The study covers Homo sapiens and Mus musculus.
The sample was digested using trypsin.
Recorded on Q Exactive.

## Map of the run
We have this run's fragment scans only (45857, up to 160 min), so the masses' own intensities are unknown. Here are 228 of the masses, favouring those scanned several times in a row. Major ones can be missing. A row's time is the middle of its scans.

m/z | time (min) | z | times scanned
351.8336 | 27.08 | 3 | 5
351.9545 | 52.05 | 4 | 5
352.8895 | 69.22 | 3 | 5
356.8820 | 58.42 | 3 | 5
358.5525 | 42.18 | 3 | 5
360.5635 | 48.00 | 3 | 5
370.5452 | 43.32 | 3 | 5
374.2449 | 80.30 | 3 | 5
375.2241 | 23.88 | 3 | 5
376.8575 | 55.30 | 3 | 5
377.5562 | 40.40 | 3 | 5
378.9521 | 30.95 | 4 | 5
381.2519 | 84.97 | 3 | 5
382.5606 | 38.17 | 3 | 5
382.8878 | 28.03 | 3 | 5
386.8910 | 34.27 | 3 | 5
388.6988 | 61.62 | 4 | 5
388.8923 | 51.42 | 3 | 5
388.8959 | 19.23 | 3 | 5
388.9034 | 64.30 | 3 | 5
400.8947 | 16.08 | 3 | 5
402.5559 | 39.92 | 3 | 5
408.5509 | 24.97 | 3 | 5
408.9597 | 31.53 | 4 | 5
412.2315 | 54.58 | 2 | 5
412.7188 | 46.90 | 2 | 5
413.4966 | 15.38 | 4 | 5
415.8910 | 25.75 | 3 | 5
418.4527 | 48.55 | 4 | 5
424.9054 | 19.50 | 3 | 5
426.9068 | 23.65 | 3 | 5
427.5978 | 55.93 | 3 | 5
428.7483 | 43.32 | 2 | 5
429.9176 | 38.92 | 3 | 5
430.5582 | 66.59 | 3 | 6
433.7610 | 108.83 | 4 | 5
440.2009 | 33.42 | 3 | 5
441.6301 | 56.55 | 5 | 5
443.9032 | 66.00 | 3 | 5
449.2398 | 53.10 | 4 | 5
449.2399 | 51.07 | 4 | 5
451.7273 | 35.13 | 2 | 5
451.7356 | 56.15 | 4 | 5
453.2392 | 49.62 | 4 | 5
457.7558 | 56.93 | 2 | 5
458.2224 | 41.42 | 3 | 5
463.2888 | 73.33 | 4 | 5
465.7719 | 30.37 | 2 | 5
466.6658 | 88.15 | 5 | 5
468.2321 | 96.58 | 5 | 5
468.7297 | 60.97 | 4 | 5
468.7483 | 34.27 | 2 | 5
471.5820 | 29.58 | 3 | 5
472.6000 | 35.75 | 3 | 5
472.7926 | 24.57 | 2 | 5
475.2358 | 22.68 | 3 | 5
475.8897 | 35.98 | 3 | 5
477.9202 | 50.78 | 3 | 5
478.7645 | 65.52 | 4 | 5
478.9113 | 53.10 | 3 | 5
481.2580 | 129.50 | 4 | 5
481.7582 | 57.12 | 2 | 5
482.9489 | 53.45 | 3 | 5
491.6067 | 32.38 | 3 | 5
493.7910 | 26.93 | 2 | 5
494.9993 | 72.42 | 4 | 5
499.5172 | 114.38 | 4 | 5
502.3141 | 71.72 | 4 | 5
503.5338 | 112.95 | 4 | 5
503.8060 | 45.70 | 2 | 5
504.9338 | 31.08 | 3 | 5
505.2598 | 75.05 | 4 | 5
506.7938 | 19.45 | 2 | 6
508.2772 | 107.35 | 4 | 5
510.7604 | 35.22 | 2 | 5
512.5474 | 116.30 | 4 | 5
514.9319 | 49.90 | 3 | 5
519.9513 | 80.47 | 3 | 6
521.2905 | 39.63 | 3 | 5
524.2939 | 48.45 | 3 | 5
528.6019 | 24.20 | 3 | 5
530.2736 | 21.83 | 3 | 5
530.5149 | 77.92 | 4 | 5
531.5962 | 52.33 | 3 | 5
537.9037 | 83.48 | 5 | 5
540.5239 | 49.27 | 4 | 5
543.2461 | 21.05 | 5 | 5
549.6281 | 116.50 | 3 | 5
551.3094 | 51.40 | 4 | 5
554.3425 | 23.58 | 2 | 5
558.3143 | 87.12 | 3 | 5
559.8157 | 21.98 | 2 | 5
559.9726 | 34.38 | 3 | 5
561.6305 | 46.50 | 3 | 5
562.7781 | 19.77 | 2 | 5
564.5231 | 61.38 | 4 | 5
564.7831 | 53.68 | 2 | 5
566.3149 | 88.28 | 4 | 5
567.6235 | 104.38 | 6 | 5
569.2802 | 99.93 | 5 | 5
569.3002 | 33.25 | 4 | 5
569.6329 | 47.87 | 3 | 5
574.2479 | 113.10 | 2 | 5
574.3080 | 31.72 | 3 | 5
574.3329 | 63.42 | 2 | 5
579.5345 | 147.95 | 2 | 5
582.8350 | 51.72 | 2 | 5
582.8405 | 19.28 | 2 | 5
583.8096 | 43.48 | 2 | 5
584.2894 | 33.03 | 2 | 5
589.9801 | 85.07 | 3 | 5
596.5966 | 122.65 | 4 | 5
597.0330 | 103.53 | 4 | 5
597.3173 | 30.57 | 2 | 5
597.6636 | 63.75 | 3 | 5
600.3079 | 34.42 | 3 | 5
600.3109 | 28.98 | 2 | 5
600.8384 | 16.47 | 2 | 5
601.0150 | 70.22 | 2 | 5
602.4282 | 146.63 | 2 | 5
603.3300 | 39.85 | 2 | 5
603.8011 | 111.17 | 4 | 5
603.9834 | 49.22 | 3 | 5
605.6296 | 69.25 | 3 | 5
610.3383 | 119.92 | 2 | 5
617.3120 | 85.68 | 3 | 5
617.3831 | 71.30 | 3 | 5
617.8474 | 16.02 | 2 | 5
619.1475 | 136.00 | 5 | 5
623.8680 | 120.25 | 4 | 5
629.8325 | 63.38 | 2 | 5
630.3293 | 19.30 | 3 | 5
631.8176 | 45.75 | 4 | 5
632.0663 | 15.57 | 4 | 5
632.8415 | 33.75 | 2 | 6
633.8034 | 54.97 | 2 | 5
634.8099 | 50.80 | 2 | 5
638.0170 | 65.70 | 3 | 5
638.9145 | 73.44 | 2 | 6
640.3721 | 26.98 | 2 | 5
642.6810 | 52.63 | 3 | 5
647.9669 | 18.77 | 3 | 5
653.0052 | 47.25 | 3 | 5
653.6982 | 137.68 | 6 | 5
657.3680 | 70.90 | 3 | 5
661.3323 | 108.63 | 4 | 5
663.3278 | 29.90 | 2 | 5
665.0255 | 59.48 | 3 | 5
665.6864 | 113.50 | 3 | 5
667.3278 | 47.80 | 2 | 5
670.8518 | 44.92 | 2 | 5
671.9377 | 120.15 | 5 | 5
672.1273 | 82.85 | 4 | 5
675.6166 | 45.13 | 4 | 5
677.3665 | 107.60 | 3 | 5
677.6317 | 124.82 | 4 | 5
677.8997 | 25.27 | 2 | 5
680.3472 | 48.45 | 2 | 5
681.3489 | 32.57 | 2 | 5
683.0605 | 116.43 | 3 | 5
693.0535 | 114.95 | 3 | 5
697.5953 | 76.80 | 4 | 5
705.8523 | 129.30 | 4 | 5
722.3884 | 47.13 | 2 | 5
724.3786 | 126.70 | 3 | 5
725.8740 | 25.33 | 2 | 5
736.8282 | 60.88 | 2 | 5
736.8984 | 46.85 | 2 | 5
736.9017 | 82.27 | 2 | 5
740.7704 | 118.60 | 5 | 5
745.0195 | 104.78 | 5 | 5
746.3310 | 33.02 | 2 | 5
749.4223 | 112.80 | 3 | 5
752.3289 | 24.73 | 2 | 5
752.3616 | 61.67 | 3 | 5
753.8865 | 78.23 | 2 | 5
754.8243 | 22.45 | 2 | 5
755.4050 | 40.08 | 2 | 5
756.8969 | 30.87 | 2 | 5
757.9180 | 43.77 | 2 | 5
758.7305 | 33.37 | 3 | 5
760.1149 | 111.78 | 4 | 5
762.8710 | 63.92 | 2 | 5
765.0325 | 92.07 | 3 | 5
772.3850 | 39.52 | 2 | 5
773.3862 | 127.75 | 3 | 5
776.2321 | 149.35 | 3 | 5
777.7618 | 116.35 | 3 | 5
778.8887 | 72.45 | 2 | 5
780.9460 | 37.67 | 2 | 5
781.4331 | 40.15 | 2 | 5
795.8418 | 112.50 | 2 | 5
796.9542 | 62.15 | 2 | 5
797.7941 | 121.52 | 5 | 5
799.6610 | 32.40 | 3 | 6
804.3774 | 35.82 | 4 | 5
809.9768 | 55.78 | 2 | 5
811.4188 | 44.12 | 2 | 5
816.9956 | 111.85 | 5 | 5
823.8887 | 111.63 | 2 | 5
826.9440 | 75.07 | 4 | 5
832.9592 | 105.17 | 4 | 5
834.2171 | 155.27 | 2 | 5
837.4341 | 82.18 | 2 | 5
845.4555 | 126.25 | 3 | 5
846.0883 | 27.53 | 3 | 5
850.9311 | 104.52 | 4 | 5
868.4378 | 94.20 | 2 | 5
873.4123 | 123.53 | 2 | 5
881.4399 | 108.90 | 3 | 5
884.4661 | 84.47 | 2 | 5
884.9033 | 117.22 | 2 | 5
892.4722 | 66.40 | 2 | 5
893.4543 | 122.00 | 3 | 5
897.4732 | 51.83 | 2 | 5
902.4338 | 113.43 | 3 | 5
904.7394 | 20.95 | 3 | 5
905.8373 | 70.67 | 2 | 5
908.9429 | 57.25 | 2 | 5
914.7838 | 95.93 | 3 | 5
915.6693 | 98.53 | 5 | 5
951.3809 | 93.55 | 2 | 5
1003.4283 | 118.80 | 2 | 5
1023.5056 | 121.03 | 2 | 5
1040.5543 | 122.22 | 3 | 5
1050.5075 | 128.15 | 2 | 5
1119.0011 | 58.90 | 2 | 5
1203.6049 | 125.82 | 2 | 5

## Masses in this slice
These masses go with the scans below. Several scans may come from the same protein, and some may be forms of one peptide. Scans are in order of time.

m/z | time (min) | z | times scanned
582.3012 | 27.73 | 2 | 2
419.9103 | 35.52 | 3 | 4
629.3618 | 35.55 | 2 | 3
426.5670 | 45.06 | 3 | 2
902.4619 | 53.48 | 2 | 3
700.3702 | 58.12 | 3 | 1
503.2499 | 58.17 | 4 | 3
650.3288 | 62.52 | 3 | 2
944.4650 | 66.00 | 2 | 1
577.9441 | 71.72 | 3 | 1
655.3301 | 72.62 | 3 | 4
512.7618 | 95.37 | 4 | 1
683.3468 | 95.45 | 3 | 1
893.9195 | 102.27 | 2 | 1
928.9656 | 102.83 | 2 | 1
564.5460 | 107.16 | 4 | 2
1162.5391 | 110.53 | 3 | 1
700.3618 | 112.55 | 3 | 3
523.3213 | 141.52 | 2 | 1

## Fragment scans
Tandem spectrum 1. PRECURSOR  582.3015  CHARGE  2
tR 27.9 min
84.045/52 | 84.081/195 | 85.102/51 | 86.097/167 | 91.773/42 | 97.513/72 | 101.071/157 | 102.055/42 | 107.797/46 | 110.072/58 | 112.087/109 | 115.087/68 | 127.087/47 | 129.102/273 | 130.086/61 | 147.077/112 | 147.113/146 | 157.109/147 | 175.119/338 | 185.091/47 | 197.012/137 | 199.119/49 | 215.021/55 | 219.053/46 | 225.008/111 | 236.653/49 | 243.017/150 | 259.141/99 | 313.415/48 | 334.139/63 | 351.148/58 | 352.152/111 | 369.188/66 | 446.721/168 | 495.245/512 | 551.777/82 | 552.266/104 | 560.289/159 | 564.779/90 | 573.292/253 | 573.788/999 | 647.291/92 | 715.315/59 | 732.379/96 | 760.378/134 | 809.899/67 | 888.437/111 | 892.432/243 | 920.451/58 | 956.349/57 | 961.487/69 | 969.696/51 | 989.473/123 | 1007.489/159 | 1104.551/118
Identified fragments: 175.119 -> y1, 920.451 -> y8, 1007.489 -> y9, 647.291 -> b6, 760.378 -> b7, 888.437 -> b8, 989.473 -> b9, 495.245 -> b9²⁺, 157.109 -> y1-H2O, 259.141 -> y2-NH3, 369.188 -> b4-NH3, 732.379 -> a7, 961.487 -> a9, 573.292 -> prec-H2O²⁺, 573.788 -> prec-NH3²⁺, 84.045 -> imm(Q-NH3), 86.097 -> imm(L/I), 101.071 -> imm(Q), 112.087 -> imm(R-NH3)
Best hit: RSAATC(+57.02)LQTR
Reliability: almost certain
Source protein: [Pyruvate dehydrogenase [acetyl-transferring]]-phosphatase 1, mitochondrial (PDP1, Q9P0J1)

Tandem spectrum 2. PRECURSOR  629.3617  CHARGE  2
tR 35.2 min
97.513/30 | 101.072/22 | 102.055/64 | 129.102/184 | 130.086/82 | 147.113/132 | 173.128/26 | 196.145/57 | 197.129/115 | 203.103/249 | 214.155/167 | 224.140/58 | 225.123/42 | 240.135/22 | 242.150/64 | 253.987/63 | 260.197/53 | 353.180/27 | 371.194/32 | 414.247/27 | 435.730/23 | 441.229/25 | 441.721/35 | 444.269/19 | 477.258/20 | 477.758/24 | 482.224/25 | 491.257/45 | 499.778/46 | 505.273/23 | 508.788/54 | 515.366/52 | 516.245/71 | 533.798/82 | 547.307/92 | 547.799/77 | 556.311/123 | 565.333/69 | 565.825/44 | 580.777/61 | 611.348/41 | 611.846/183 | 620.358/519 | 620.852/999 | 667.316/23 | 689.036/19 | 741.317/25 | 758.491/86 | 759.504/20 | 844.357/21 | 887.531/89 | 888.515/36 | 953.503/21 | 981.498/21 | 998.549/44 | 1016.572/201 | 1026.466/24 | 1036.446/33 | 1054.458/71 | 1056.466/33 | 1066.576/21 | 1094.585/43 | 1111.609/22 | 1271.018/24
Identified fragments: 147.113 -> y1, 260.197 -> y2, 515.366 -> y4, 758.491 -> y6, 887.531 -> y7, 444.269 -> y7²⁺, 1016.572 -> y8, 508.788 -> y8²⁺, 565.333 -> y9²⁺, 242.150 -> b2, 371.194 -> b3, 1111.609 -> b9, 556.311 -> b9²⁺, 129.102 -> y1-H2O, 130.086 -> y1-NH3, 499.778 -> y8-H2O²⁺, 224.140 -> b2-H2O, 225.123 -> b2-NH3, 353.180 -> b3-H2O, 482.224 -> b4-H2O, 441.229 -> b7-H2O²⁺, 441.721 -> b7-NH3²⁺, 981.498 -> b8-NH3, 491.257 -> b8-NH3²⁺, 1094.585 -> b9-NH3, 547.307 -> b9-H2O²⁺, 547.799 -> b9-NH3²⁺, 101.072 -> a1, 214.155 -> a2, 620.358 -> prec-H2O²⁺, 620.852 -> prec-NH3²⁺, 102.055 -> imm(E)
Best hit: QLEEKDRVLK
Reliability: almost certain
Source protein: MICOS complex subunit MIC19 (CHCHD3, Q9NX63)

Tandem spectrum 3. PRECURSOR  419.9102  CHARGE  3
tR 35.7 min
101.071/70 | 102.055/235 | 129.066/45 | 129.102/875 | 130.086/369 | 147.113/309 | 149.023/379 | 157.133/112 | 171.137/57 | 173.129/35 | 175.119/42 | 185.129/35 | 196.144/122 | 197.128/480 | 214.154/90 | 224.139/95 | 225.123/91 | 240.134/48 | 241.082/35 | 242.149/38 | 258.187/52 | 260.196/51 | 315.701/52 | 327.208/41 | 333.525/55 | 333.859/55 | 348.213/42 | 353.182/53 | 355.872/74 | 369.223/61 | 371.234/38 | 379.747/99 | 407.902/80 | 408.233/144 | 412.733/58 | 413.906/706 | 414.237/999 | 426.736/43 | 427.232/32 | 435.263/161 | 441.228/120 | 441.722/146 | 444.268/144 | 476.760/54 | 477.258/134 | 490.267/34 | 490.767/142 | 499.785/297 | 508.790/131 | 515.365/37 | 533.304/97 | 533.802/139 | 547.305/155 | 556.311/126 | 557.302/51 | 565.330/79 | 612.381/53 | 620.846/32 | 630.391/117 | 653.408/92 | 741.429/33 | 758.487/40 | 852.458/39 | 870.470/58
Same neutral mass as scan 2, at another charge. The peaks in common include that scan's b9²⁺, y1, y2, y4, y6, y7²⁺, y8²⁺ and y9²⁺.
Identified fragments: 147.113 -> y1, 260.196 -> y2, 515.365 -> y4, 258.187 -> y4²⁺, 630.391 -> y5, 315.701 -> y5²⁺, 758.487 -> y6, 379.747 -> y6²⁺, 444.268 -> y7²⁺, 508.790 -> y8²⁺, 565.330 -> y9²⁺, 242.149 -> b2, 556.311 -> b9²⁺, 129.102 -> y1-H2O, 130.086 -> y1-NH3, 612.381 -> y5-H2O, 371.234 -> y6-NH3²⁺, 435.263 -> y7-H2O²⁺, 499.785 -> y8-H2O²⁺, 224.139 -> b2-H2O, 225.123 -> b2-NH3, 353.182 -> b3-H2O, 441.228 -> b7-H2O²⁺, 441.722 -> b7-NH3²⁺, 547.305 -> b9-H2O²⁺, 101.071 -> a1, 214.154 -> a2, 413.906 -> prec-H2O³⁺, 414.237 -> prec-NH3³⁺, 102.055 -> imm(E)
Best hit: QLEEKDRVLK
Reliability: almost certain
Source protein: MICOS complex subunit MIC19 (CHCHD3, Q9NX63)

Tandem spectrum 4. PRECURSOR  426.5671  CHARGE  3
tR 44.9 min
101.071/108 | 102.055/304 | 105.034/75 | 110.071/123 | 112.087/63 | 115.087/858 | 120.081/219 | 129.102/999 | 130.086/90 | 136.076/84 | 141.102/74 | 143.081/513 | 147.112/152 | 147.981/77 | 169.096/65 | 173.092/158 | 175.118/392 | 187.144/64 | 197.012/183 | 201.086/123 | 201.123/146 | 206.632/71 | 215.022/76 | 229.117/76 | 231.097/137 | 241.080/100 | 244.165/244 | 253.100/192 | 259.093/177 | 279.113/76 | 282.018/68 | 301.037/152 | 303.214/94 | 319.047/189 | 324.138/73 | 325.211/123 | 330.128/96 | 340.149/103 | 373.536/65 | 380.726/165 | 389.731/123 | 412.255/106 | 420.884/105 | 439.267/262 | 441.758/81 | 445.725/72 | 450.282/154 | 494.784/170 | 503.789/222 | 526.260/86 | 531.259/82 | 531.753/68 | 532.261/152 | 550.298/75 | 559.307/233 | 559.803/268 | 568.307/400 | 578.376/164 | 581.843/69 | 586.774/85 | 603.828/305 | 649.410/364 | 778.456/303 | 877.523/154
Identified fragments: 175.118 -> y1, 303.214 -> y2, 450.282 -> y3, 578.376 -> y4, 649.410 -> y5, 325.211 -> y5²⁺, 778.456 -> y6, 389.731 -> y6²⁺, 877.523 -> y7, 439.267 -> y7²⁺, 503.789 -> y8²⁺, 568.307 -> y9²⁺, 603.828 -> y10²⁺, 143.081 -> b2, 380.726 -> y6-H2O²⁺, 494.784 -> y8-H2O²⁺, 559.307 -> y9-H2O²⁺, 115.087 -> a2, 173.092 -> AE-CO internal, 201.086 -> AE internal, 201.123 -> EV-CO internal, 229.117 -> EV internal, 231.097 -> EE-CO internal, 241.080 -> EE-H2O internal, 259.093 -> EE internal, 330.128 -> AEE internal, 102.055 -> imm(E), 112.087 -> imm(R-NH3), 120.081 -> imm(F), 559.803 -> y9-H2O²⁺ iso1
Best hit: AAEEVEAKFKR
Reliability: almost certain
Source protein: MICOS complex subunit MIC19 (CHCHD3, Q9NX63)

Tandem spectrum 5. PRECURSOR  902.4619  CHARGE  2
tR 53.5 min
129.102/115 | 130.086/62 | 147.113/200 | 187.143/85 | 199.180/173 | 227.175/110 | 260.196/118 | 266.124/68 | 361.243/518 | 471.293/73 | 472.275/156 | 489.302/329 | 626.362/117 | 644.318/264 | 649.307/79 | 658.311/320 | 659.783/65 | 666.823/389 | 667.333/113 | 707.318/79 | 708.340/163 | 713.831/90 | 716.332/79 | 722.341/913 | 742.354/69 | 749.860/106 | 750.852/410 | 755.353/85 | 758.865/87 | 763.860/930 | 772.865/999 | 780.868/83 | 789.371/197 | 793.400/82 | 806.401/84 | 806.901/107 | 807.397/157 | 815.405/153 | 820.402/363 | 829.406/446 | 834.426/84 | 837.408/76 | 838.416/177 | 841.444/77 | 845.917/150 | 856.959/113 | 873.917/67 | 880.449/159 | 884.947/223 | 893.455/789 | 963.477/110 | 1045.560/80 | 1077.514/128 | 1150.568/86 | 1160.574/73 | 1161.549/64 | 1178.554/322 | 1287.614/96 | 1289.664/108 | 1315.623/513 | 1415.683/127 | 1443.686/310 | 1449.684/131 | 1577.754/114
Identified fragments: 147.113 -> y1, 260.196 -> y2, 361.243 -> y3, 489.302 -> y4, 626.362 -> y5, 841.444 -> y7, 1289.664 -> y10, 1449.684 -> y11, 1577.754 -> y12, 789.371 -> y12²⁺, 845.917 -> y13²⁺, 227.175 -> b2, 834.426 -> b6, 963.477 -> b7, 1077.514 -> b8, 1178.554 -> b9, 1315.623 -> b10, 658.311 -> b10²⁺, 1443.686 -> b11, 722.341 -> b11²⁺, 772.865 -> b12²⁺, 829.406 -> b13²⁺, 129.102 -> y1-H2O, 130.086 -> y1-NH3, 471.293 -> y4-H2O, 472.275 -> y4-NH3, 716.332 -> y11-H2O²⁺, 780.868 -> y12-NH3²⁺, 837.408 -> y13-NH3²⁺, 649.307 -> b10-H2O²⁺, 713.831 -> b11-NH3²⁺, 763.860 -> b12-H2O²⁺, 820.402 -> b13-H2O²⁺, 199.180 -> a2, 1150.568 -> a9, 1287.614 -> a10, 1415.683 -> a11, 893.455 -> prec-H2O²⁺, 266.124 -> HQ internal
Best hit: ILQC(+57.02)YRENTHQTLK
Reliability: almost certain
Source protein: MICOS complex subunit MIC19 (CHCHD3, Q9NX63)

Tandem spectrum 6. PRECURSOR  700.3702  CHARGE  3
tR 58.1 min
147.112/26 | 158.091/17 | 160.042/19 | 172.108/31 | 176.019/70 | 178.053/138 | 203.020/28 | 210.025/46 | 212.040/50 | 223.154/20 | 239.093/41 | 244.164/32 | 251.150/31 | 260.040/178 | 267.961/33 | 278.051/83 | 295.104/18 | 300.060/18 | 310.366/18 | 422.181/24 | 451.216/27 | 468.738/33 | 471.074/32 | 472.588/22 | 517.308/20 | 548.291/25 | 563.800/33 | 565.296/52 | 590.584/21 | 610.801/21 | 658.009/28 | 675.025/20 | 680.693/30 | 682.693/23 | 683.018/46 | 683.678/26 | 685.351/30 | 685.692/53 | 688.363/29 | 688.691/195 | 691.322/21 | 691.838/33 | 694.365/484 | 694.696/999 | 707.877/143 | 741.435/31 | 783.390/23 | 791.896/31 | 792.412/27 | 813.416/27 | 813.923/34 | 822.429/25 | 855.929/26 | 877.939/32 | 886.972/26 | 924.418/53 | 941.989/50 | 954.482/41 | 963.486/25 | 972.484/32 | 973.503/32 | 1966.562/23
Identified fragments: 517.308 -> y4, 973.503 -> y9, 707.877 -> y12²⁺, 685.351 -> b6, 563.800 -> b9²⁺, 791.896 -> b14²⁺, 855.929 -> b15²⁺, 158.091 -> y1-NH3, 813.416 -> y7-H2O, 877.939 -> y15-NH3²⁺, 941.989 -> y16-NH3²⁺, 783.390 -> b14-NH3²⁺, 954.482 -> b17-NH3²⁺, 172.108 -> a2, 694.365 -> prec-H2O³⁺, 694.696 -> prec-NH3³⁺
Best hit: QAKELDRERAAANEQLTR
Reliability: about even
Source protein: MICOS complex subunit MIC19 (CHCHD3, Q9NX63), if the peptide is right

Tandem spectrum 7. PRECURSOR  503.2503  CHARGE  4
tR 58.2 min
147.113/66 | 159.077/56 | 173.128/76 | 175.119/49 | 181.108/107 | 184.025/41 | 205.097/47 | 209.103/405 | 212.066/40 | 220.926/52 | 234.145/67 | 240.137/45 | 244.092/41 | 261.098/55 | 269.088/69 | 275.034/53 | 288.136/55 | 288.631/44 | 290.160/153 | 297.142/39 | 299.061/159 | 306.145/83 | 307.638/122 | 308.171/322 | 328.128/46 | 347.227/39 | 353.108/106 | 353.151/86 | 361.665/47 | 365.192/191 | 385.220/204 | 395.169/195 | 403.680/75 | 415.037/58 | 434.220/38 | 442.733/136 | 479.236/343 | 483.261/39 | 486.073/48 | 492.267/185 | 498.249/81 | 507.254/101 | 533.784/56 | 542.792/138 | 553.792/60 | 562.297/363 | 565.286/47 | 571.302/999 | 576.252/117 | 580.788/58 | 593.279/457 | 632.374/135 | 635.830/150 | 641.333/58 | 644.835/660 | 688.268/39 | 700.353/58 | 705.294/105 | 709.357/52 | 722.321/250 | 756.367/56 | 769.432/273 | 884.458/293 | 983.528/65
Identified fragments: 147.113 -> y1, 234.145 -> y2, 347.227 -> y3, 632.374 -> y5, 769.432 -> y6, 385.220 -> y6²⁺, 884.458 -> y7, 442.733 -> y7²⁺, 983.528 -> y8, 492.267 -> y8²⁺, 542.792 -> y9²⁺, 571.302 -> y10²⁺, 644.835 -> y11²⁺, 709.357 -> y12²⁺, 209.103 -> b2, 308.171 -> b3, 365.192 -> b4, 479.236 -> b5, 593.279 -> b6, 297.142 -> b6²⁺, 722.321 -> b7, 361.665 -> b7²⁺, 434.220 -> y7-NH3²⁺, 483.261 -> y8-H2O²⁺, 533.784 -> y9-H2O²⁺, 562.297 -> y10-H2O²⁺, 635.830 -> y11-H2O²⁺, 700.353 -> y12-H2O²⁺, 290.160 -> b3-H2O, 576.252 -> b6-NH3, 288.136 -> b6-H2O²⁺, 288.631 -> b6-NH3²⁺, 705.294 -> b7-NH3, 353.151 -> b7-NH3²⁺, 181.108 -> a2, 565.286 -> a6, 159.077 -> GT internal, 205.097 -> FG internal, 244.092 -> NE internal, 306.145 -> FGT internal
Best hit: HAVGNNEFGTVDHERLSK
Reliability: almost certain
Source protein: [Pyruvate dehydrogenase [acetyl-transferring]]-phosphatase 1, mitochondrial (PDP1, Q9P0J1)

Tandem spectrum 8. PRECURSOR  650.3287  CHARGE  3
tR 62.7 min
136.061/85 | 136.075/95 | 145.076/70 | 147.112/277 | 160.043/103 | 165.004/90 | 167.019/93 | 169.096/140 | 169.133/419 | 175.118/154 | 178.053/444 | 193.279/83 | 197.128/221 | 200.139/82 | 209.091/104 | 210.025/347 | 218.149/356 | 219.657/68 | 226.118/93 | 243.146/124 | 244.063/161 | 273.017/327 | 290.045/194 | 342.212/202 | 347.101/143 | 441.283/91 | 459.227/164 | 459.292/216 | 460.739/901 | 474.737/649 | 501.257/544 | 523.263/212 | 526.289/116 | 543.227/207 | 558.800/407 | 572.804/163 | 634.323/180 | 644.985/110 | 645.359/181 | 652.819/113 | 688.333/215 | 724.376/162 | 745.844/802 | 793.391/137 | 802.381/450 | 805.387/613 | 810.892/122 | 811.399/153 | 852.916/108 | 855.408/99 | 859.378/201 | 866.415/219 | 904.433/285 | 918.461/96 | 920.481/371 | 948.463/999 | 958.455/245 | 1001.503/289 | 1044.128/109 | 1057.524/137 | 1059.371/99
Identified fragments: 147.112 -> y1, 218.149 -> y2, 459.292 -> y4, 645.359 -> y6, 805.387 -> y7, 1001.503 -> y9, 501.257 -> y9²⁺, 724.376 -> b5, 948.463 -> b7, 474.737 -> b7²⁺, 523.263 -> b8²⁺, 652.819 -> b10²⁺, 688.333 -> b11²⁺, 745.844 -> b12²⁺, 802.381 -> b13²⁺, 866.415 -> b14²⁺, 200.139 -> y2-H2O, 441.283 -> y4-H2O, 793.391 -> b6-H2O, 169.133 -> PV-CO internal, 197.128 -> PV internal, 347.101 -> C(+57.02)AD internal, 136.075 -> imm(Y)
Best hit: FKRYESHPVC(+57.02)ADLQAK
Reliability: almost certain
Source protein: MICOS complex subunit MIC19 (CHCHD3, Q9NX63)

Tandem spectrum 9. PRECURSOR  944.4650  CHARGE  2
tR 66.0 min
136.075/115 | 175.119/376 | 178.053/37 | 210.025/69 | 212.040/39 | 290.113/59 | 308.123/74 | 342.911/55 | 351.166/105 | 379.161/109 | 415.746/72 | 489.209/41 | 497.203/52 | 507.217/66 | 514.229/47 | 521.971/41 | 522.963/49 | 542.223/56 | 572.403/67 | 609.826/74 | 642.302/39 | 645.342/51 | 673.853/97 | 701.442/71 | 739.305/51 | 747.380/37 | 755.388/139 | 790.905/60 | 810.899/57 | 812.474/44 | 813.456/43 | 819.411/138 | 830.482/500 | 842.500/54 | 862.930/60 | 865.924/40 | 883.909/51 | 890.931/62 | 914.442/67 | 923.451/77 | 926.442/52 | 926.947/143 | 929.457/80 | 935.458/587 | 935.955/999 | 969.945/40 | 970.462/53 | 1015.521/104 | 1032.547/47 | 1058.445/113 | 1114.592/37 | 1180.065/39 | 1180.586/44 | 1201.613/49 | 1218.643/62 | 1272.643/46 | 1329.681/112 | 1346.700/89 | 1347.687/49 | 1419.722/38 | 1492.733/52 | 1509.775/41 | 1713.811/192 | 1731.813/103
Identified fragments: 175.119 -> y1, 572.403 -> y4, 701.442 -> y5, 830.482 -> y6, 1032.547 -> y8, 1218.643 -> y10, 609.826 -> y10²⁺, 645.342 -> y11²⁺, 1346.700 -> y12, 673.853 -> y12²⁺, 1509.775 -> y13, 755.388 -> y13²⁺, 790.905 -> y14²⁺, 819.411 -> y15²⁺, 862.930 -> y16²⁺, 308.123 -> b3, 379.161 -> b4, 542.223 -> b5, 1058.445 -> b11, 1713.811 -> b16, 812.474 -> y6-H2O, 813.456 -> y6-NH3, 1015.521 -> y8-NH3, 1114.592 -> y9-NH3, 1201.613 -> y10-NH3, 1272.643 -> y11-NH3, 1329.681 -> y12-NH3, 1492.733 -> y13-NH3, 810.899 -> y15-NH3²⁺, 290.113 -> b3-H2O, 739.305 -> b8-H2O, 351.166 -> a4, 514.229 -> a5, 935.458 -> prec-H2O²⁺, 935.955 -> prec-NH3²⁺, 136.075 -> imm(Y)
Best hit: YSGAYGASVSDEELKRR
Reliability: almost certain
Source protein: MICOS complex subunit MIC19 (CHCHD3, Q9NX63)

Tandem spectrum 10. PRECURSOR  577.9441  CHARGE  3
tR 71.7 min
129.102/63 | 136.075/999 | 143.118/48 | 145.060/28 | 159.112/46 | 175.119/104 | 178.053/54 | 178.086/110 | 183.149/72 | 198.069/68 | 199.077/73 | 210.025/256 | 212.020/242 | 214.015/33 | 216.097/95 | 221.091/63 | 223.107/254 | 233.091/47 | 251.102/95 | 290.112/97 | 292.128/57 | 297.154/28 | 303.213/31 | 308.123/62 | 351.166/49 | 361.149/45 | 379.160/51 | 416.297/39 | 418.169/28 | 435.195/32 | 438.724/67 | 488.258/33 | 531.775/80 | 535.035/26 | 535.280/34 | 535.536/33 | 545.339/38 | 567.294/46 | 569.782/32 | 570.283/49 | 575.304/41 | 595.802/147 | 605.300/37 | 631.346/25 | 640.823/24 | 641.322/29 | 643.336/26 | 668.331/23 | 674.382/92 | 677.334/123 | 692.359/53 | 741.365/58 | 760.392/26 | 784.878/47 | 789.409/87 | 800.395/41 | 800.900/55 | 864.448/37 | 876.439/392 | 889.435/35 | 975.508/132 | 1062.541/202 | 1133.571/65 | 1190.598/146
Compared with scan 9, the neutral mass is about 156.10 Da lighter. Recurring here: that scan's b3, b4 and y1. Moved by the same mass: that scan's y4 to 416.297 (y3 here), y5 to 545.339 (y4 here), y6 to 674.382 (y5 here), y8 to 876.439 (y7 here), y10 to 1062.541 (y9 here).
Identified fragments: 175.119 -> y1, 303.213 -> y2, 416.297 -> y3, 545.339 -> y4, 674.382 -> y5, 789.409 -> y6, 876.439 -> y7, 438.724 -> y7²⁺, 975.508 -> y8, 488.258 -> y8²⁺, 1062.541 -> y9, 531.775 -> y9²⁺, 1133.571 -> y10, 567.294 -> y10²⁺, 1190.598 -> y11, 595.802 -> y11²⁺, 677.334 -> y12²⁺, 741.365 -> y14²⁺, 784.878 -> y15²⁺, 251.102 -> b2, 308.123 -> b3, 379.160 -> b4, 668.331 -> y12-H2O²⁺, 233.091 -> b2-H2O, 290.112 -> b3-H2O, 361.149 -> b4-H2O, 223.107 -> a2, 351.166 -> a4, 145.060 -> SG internal, 216.097 -> SGA internal, 221.091 -> YG internal, 292.128 -> GAY internal, 136.075 -> imm(Y)
Best hit: YSGAYGASVSDEELKR
Reliability: almost certain
Source protein: MICOS complex subunit MIC19 (CHCHD3, Q9NX63)

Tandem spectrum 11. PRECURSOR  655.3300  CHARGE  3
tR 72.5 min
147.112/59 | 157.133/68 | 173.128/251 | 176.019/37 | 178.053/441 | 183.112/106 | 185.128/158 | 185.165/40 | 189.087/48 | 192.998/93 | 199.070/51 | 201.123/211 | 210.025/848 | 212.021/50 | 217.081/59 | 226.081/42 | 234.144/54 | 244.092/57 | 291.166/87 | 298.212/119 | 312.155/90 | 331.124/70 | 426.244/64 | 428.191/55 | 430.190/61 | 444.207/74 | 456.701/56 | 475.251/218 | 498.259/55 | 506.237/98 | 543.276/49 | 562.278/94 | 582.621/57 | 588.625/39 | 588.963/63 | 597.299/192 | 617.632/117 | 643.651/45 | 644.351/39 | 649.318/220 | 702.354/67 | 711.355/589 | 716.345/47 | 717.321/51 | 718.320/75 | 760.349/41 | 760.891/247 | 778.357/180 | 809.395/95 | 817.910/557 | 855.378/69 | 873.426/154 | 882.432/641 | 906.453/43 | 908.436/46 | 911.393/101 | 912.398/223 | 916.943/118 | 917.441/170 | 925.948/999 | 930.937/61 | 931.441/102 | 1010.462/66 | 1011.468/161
Identified fragments: 147.112 -> y1, 234.144 -> y2, 291.166 -> y3, 475.251 -> y5, 562.278 -> y6, 649.318 -> y7, 778.357 -> y8, 906.453 -> y9, 597.299 -> y11²⁺, 711.355 -> y13²⁺, 760.891 -> y14²⁺, 817.910 -> y15²⁺, 882.432 -> y16²⁺, 588.625 -> y16³⁺, 925.948 -> y17²⁺, 617.632 -> y17³⁺, 201.123 -> b2, 444.207 -> b4, 543.276 -> b5, 760.349 -> y8-H2O, 702.354 -> y13-H2O²⁺, 809.395 -> y15-NH3²⁺, 873.426 -> y16-H2O²⁺, 916.943 -> y17-H2O²⁺, 917.441 -> y17-NH3²⁺, 183.112 -> b2-H2O, 312.155 -> b3-H2O, 173.128 -> a2, 189.087 -> SE-CO internal, 199.070 -> SE-H2O internal, 217.081 -> SE internal, 226.081 -> EN-H2O internal, 244.092 -> EN internal, 331.124 -> SEN internal, 430.190 -> SENV internal, 588.963 -> y16³⁺ iso1
Best hit: LSENVIDRMKESSPSGSK
Reliability: almost certain
Source protein: MICOS complex subunit MIC19 (CHCHD3, Q9NX63)

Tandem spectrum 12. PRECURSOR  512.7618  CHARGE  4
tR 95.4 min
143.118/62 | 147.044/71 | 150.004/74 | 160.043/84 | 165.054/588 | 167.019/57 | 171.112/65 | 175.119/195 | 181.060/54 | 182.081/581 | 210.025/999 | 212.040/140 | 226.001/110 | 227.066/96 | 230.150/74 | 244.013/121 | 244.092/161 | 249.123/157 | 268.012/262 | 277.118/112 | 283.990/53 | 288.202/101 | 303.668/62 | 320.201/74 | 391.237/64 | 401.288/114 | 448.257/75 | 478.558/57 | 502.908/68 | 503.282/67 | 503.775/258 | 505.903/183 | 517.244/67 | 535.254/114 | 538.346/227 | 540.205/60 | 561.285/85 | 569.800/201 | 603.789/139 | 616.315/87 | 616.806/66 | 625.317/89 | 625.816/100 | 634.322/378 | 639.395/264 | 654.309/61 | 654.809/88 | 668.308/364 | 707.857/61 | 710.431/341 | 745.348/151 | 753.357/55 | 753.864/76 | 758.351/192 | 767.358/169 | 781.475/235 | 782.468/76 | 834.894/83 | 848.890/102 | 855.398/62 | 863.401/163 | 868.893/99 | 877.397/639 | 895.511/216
Identified fragments: 175.119 -> y1, 288.202 -> y2, 401.288 -> y3, 538.346 -> y4, 639.395 -> y5, 320.201 -> y5²⁺, 710.431 -> y6, 781.475 -> y7, 391.237 -> y7²⁺, 895.511 -> y8, 448.257 -> y8²⁺, 569.800 -> y10²⁺, 707.857 -> y12²⁺, 230.150 -> b2, 535.254 -> b5, 634.322 -> b6, 503.282 -> y9-H2O²⁺, 503.775 -> y9-NH3²⁺, 561.285 -> y10-NH3²⁺, 625.816 -> y11-NH3²⁺, 517.244 -> b5-H2O, 616.315 -> b6-H2O
Best hit: TKMSSVFEDQNAATHLIR
Reliability: almost certain
Source protein: [Pyruvate dehydrogenase [acetyl-transferring]]-phosphatase 1, mitochondrial (PDP1, Q9P0J1)

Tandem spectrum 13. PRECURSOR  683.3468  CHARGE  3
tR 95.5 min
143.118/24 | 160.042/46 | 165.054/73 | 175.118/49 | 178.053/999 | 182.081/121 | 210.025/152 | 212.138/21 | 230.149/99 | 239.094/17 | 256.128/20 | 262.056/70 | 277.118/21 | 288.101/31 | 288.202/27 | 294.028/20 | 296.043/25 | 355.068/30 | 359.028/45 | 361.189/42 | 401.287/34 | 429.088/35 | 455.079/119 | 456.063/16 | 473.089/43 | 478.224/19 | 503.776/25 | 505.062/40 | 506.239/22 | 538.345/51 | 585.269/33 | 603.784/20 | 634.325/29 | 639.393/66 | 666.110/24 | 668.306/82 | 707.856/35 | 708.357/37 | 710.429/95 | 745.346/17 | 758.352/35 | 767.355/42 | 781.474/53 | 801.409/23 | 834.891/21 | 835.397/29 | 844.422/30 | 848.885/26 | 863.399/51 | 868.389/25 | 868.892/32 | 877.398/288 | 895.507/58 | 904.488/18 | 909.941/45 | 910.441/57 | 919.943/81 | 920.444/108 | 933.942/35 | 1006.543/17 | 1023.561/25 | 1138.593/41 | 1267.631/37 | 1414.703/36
The same neutral mass as scan 12, in a different charge state and at about the same time. Recurring here: that scan's y2, y3, y4, y5, y6, y7, y8 and y12²⁺.
Identified fragments: 175.118 -> y1, 288.202 -> y2, 401.287 -> y3, 538.345 -> y4, 639.393 -> y5, 710.429 -> y6, 781.474 -> y7, 895.507 -> y8, 1023.561 -> y9, 1138.593 -> y10, 1267.631 -> y11, 1414.703 -> y12, 707.856 -> y12²⁺, 844.422 -> y15²⁺, 909.941 -> y16²⁺, 230.149 -> b2, 361.189 -> b3, 634.325 -> b6, 1006.543 -> y9-NH3, 503.776 -> y9-NH3²⁺, 212.138 -> b2-H2O, 708.357 -> y12²⁺ iso1, 910.441 -> y16²⁺ iso1
Best hit: TKMSSVFEDQNAATHLIR
Reliability: almost certain
Source protein: [Pyruvate dehydrogenase [acetyl-transferring]]-phosphatase 1, mitochondrial (PDP1, Q9P0J1)

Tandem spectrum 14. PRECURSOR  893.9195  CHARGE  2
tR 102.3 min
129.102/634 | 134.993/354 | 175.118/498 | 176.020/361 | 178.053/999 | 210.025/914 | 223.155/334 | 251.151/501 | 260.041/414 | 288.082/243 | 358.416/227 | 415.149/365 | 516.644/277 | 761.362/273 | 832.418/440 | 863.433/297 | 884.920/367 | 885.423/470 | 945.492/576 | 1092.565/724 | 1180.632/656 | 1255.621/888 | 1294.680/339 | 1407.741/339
Identified fragments: 175.118 -> y1, 761.362 -> y6, 832.418 -> y7, 945.492 -> y8, 1092.565 -> y9, 1255.621 -> y10, 415.149 -> b4-H2O, 884.920 -> prec-H2O²⁺, 885.423 -> prec-NH3²⁺
Best hit: ESSEVYFLATQYHGR
Reliability: highly likely
Source protein: rRNA methyltransferase 2, mitochondrial (MRM2, Q9UI43)

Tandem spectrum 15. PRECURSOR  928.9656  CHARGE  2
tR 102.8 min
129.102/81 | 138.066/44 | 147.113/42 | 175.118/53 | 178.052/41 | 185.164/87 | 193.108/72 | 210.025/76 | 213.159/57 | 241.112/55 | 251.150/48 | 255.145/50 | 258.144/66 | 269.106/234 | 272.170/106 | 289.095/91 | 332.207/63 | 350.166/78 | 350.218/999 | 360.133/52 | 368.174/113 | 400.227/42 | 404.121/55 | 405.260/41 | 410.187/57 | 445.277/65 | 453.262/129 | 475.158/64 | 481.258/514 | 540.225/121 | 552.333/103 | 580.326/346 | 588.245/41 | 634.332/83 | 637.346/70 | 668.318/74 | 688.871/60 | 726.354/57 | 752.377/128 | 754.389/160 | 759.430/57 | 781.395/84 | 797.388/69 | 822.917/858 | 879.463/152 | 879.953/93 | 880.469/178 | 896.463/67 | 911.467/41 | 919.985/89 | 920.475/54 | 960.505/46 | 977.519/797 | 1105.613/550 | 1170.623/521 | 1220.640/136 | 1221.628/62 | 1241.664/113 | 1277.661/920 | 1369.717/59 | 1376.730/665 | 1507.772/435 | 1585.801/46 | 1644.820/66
Identified fragments: 147.113 -> y1, 445.277 -> y4, 759.430 -> y7, 1170.623 -> y11, 1241.664 -> y12, 1369.717 -> y14, 213.159 -> b2, 129.102 -> y1-H2O, 258.144 -> y2-NH3, 185.164 -> a2
Best hit: VLDC(+57.02)GAAPGAWSQVAVQK
Reliability: highly likely
Source protein: rRNA methyltransferase 2, mitochondrial (MRM2, Q9UI43)
Another precursor seems to contribute: VLHMVGDKPVFSFQPR [z=2] - 175.118 -> y1, 272.170 -> y2, 350.218 -> b3, 400.227 -> y3, 481.258 -> b4, 580.326 -> b5, 634.332 -> y5, 637.346 -> b6, 752.377 -> b7, 781.395 -> y6, 880.469 -> b8, 977.519 -> b9, 1105.613 -> y9, 1220.640 -> y10, 1277.661 -> y11, 1376.730 -> y12, 1507.772 -> y13, 1644.820 -> y14

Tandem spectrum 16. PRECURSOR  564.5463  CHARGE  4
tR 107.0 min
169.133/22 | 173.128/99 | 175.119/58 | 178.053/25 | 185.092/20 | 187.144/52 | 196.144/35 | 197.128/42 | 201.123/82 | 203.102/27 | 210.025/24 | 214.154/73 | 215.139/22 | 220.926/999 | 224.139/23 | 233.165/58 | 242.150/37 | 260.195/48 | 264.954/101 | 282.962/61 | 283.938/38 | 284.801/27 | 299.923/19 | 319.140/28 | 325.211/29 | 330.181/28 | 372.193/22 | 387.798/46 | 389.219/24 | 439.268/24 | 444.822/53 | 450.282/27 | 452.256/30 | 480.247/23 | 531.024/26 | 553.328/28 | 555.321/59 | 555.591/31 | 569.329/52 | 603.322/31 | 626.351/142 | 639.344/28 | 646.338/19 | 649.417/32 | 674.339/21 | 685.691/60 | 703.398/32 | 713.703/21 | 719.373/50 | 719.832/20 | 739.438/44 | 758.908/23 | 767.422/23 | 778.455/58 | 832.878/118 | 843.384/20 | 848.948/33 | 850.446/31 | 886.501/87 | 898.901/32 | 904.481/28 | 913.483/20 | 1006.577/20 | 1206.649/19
Compared with scan 4, this peptide measures about 977.48 Da heavier. Shared peaks include that scan's y1, y3, y5, y5²⁺, y6 and y7²⁺.
Identified fragments: 175.119 -> y1, 450.282 -> y3, 649.417 -> y5, 325.211 -> y5²⁺, 778.455 -> y6, 439.268 -> y7²⁺, 1006.577 -> y8, 1206.649 -> y10, 639.344 -> y11²⁺, 703.398 -> y12²⁺, 767.422 -> y13²⁺, 848.948 -> y14²⁺, 685.691 -> y17³⁺, 719.373 -> y18³⁺, 201.123 -> b2, 758.908 -> y13-NH3²⁺, 904.481 -> y15-NH3²⁺, 173.128 -> a2
Best hit: VTTEQYQKAAEEVEAKFKR
Reliability: almost certain
Source protein: MICOS complex subunit MIC19 (CHCHD3, Q9NX63)

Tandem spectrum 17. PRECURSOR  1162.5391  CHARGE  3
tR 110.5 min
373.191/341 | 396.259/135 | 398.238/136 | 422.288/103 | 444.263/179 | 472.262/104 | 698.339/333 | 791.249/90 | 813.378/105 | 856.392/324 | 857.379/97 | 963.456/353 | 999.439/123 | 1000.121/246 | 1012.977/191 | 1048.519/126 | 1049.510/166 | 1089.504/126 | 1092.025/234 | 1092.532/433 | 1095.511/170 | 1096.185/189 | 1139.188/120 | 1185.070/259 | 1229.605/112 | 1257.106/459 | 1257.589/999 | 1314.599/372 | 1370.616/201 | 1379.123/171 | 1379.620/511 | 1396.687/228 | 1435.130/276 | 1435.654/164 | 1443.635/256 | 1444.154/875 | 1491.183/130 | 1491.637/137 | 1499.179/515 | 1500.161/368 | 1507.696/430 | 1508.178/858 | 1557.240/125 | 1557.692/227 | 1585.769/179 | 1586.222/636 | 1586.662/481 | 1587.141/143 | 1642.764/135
Identified fragments: 698.339 -> y11²⁺, 856.392 -> y14²⁺, 963.456 -> y16²⁺, 1012.977 -> y17²⁺, 1048.519 -> y18²⁺, 1092.025 -> y19²⁺, 1185.070 -> y20²⁺, 1257.106 -> y22²⁺, 1314.599 -> y23²⁺, 1379.123 -> y24²⁺, 1443.635 -> y25²⁺, 1507.696 -> y26²⁺, 1557.240 -> y27²⁺, 373.191 -> b4, 472.262 -> b5, 1370.616 -> y24-NH3²⁺, 1435.130 -> y25-NH3²⁺, 1499.179 -> y26-NH3²⁺, 444.263 -> a5, 398.238 -> LGVQ internal, 1092.532 -> y19²⁺ iso1, 1379.620 -> y24²⁺ iso1
Best hit: AMLGVQEEDGSWSAVTLSNDHNAQNERELER
Reliability: highly likely
Source protein: [Pyruvate dehydrogenase [acetyl-transferring]]-phosphatase 1, mitochondrial (PDP1, Q9P0J1)

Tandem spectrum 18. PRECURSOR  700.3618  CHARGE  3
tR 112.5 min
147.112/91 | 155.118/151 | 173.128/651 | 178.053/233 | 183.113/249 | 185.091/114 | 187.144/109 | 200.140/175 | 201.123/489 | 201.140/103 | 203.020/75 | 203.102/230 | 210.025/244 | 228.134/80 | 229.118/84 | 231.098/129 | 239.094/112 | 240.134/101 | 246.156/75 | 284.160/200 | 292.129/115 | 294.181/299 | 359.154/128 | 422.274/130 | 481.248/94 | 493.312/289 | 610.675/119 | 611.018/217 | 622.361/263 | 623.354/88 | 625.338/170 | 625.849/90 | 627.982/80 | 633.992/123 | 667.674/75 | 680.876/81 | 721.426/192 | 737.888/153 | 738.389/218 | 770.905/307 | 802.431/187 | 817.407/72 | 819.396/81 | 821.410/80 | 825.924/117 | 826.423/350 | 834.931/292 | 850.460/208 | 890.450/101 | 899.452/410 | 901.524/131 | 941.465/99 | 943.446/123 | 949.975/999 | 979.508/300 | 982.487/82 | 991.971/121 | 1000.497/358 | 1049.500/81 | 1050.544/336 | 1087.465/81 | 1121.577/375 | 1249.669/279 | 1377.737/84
Against scan 16, this peptide measures about 156.09 Da lighter. Recurring here: scan 16's b2. Moved by the same mass, divided by the ion's charge: that scan's y3 to 294.181 (y2 here), y5 to 493.312 (y4 here), y6 to 622.361 (y5 here), y10 to 1050.544 (y9 here), y12²⁺ to 625.338 (y11²⁺ here).
Identified fragments: 147.112 -> y1, 294.181 -> y2, 422.274 -> y3, 493.312 -> y4, 622.361 -> y5, 721.426 -> y6, 850.460 -> y7, 979.508 -> y8, 1050.544 -> y9, 1121.577 -> y10, 1249.669 -> y11, 625.338 -> y11²⁺, 1377.737 -> y12, 770.905 -> y13²⁺, 834.931 -> y14²⁺, 899.452 -> y15²⁺, 949.975 -> y16²⁺, 1000.497 -> y17²⁺, 201.123 -> b2, 481.248 -> y8-H2O²⁺, 825.924 -> y14-H2O²⁺, 826.423 -> y14-NH3²⁺, 890.450 -> y15-H2O²⁺, 941.465 -> y16-NH3²⁺, 183.113 -> b2-H2O, 284.160 -> b3-H2O, 173.128 -> a2, 185.091 -> TT-H2O internal, 200.140 -> KA internal, 203.102 -> TT internal, 229.118 -> EV internal, 231.098 -> TE internal, 292.129 -> QY internal, 359.154 -> TEQ internal
Best hit: VTTEQYQKAAEEVEAKFK
Reliability: almost certain
Source protein: MICOS complex subunit MIC19 (CHCHD3, Q9NX63)

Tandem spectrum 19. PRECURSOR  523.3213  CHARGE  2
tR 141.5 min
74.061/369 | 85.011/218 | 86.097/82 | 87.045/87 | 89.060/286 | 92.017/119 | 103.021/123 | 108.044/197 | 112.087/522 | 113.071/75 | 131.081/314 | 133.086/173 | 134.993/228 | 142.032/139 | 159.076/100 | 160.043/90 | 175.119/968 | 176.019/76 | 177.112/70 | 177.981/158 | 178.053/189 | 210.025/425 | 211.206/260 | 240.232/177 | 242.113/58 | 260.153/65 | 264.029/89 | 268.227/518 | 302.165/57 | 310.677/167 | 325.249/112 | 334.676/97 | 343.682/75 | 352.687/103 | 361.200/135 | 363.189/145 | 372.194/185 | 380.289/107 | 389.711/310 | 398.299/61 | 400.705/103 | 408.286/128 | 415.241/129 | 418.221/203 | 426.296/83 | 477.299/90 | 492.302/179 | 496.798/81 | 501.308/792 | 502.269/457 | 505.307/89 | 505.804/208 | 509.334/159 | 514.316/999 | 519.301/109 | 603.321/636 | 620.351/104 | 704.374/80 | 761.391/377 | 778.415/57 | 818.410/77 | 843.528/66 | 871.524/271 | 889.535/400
Identified fragments: 175.119 -> y1, 519.301 -> y4, 260.153 -> y4²⁺, 620.351 -> y5, 310.677 -> y5²⁺, 361.200 -> y6²⁺, 778.415 -> y7, 389.711 -> y7²⁺, 268.227 -> b1, 325.249 -> b2, 426.296 -> b3, 871.524 -> b7, 415.241 -> y3-NH3, 502.269 -> y4-NH3, 603.321 -> y5-NH3, 302.165 -> y5-NH3²⁺, 704.374 -> y6-NH3, 352.687 -> y6-NH3²⁺, 761.391 -> y7-NH3, 408.286 -> b3-H2O, 509.334 -> b4-H2O, 240.232 -> a1, 398.299 -> a3, 843.528 -> a7, 514.316 -> prec-H2O²⁺, 131.081 -> GT-CO internal, 159.076 -> GT internal, 74.061 -> imm(T), 112.087 -> imm(R-NH3)
Best hit: (+210.20)-GGTTSTRR
Reliability: highly likely
Source protein: MICOS complex subunit MIC19 (CHCHD3, Q9NX63)

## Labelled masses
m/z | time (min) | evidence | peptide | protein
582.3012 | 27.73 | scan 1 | RSAATC(+57.02)LQTR | PDP1
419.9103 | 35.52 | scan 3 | QLEEKDRVLK | CHCHD3
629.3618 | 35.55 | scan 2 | QLEEKDRVLK | CHCHD3
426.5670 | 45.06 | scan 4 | AAEEVEAKFKR | CHCHD3
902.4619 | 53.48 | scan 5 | ILQC(+57.02)YRENTHQTLK | CHCHD3
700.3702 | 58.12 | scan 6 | QAKELDRERAAANEQLTR (uncertain) | CHCHD3, if the peptide is right
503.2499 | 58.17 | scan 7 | HAVGNNEFGTVDHERLSK | PDP1
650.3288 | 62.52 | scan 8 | FKRYESHPVC(+57.02)ADLQAK | CHCHD3
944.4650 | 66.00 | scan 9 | YSGAYGASVSDEELKRR | CHCHD3
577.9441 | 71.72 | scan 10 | YSGAYGASVSDEELKR | CHCHD3
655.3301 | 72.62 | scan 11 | LSENVIDRMKESSPSGSK | CHCHD3
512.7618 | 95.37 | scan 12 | TKMSSVFEDQNAATHLIR | PDP1
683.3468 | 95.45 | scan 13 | TKMSSVFEDQNAATHLIR | PDP1
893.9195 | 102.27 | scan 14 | ESSEVYFLATQYHGR | MRM2
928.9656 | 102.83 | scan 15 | VLDC(+57.02)GAAPGAWSQVAVQK | MRM2
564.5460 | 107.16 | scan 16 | VTTEQYQKAAEEVEAKFKR | CHCHD3
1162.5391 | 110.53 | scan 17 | AMLGVQEEDGSWSAVTLSNDHNAQNERELER | PDP1
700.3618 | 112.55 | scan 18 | VTTEQYQKAAEEVEAKFK | CHCHD3
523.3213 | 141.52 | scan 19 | (+210.20)-GGTTSTRR | CHCHD3

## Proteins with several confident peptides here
- Scans 1, 7, 12, 13 and 17: 4 peptides of [Pyruvate dehydrogenase [acetyl-transferring]]-phosphatase 1, mitochondrial (PDP1, Q9P0J1). These scans cover residues 127-136, 294-324 and 467-502 of its 537 residues.
- Scans 2, 3, 4, 5, 8, 9, 10, 11, 16, 18 and 19: 10 peptides of MICOS complex subunit MIC19 (CHCHD3, Q9NX63). These scans cover residues 2-9, 28-45, 49-65, 126-135 and 158-203 of its 227 residues. Scan 6 may belong here too.
- Scans 14 and 15: 2 peptides of rRNA methyltransferase 2, mitochondrial (MRM2, Q9UI43). These scans cover residues 76-93 and 226-240 of its 246 residues.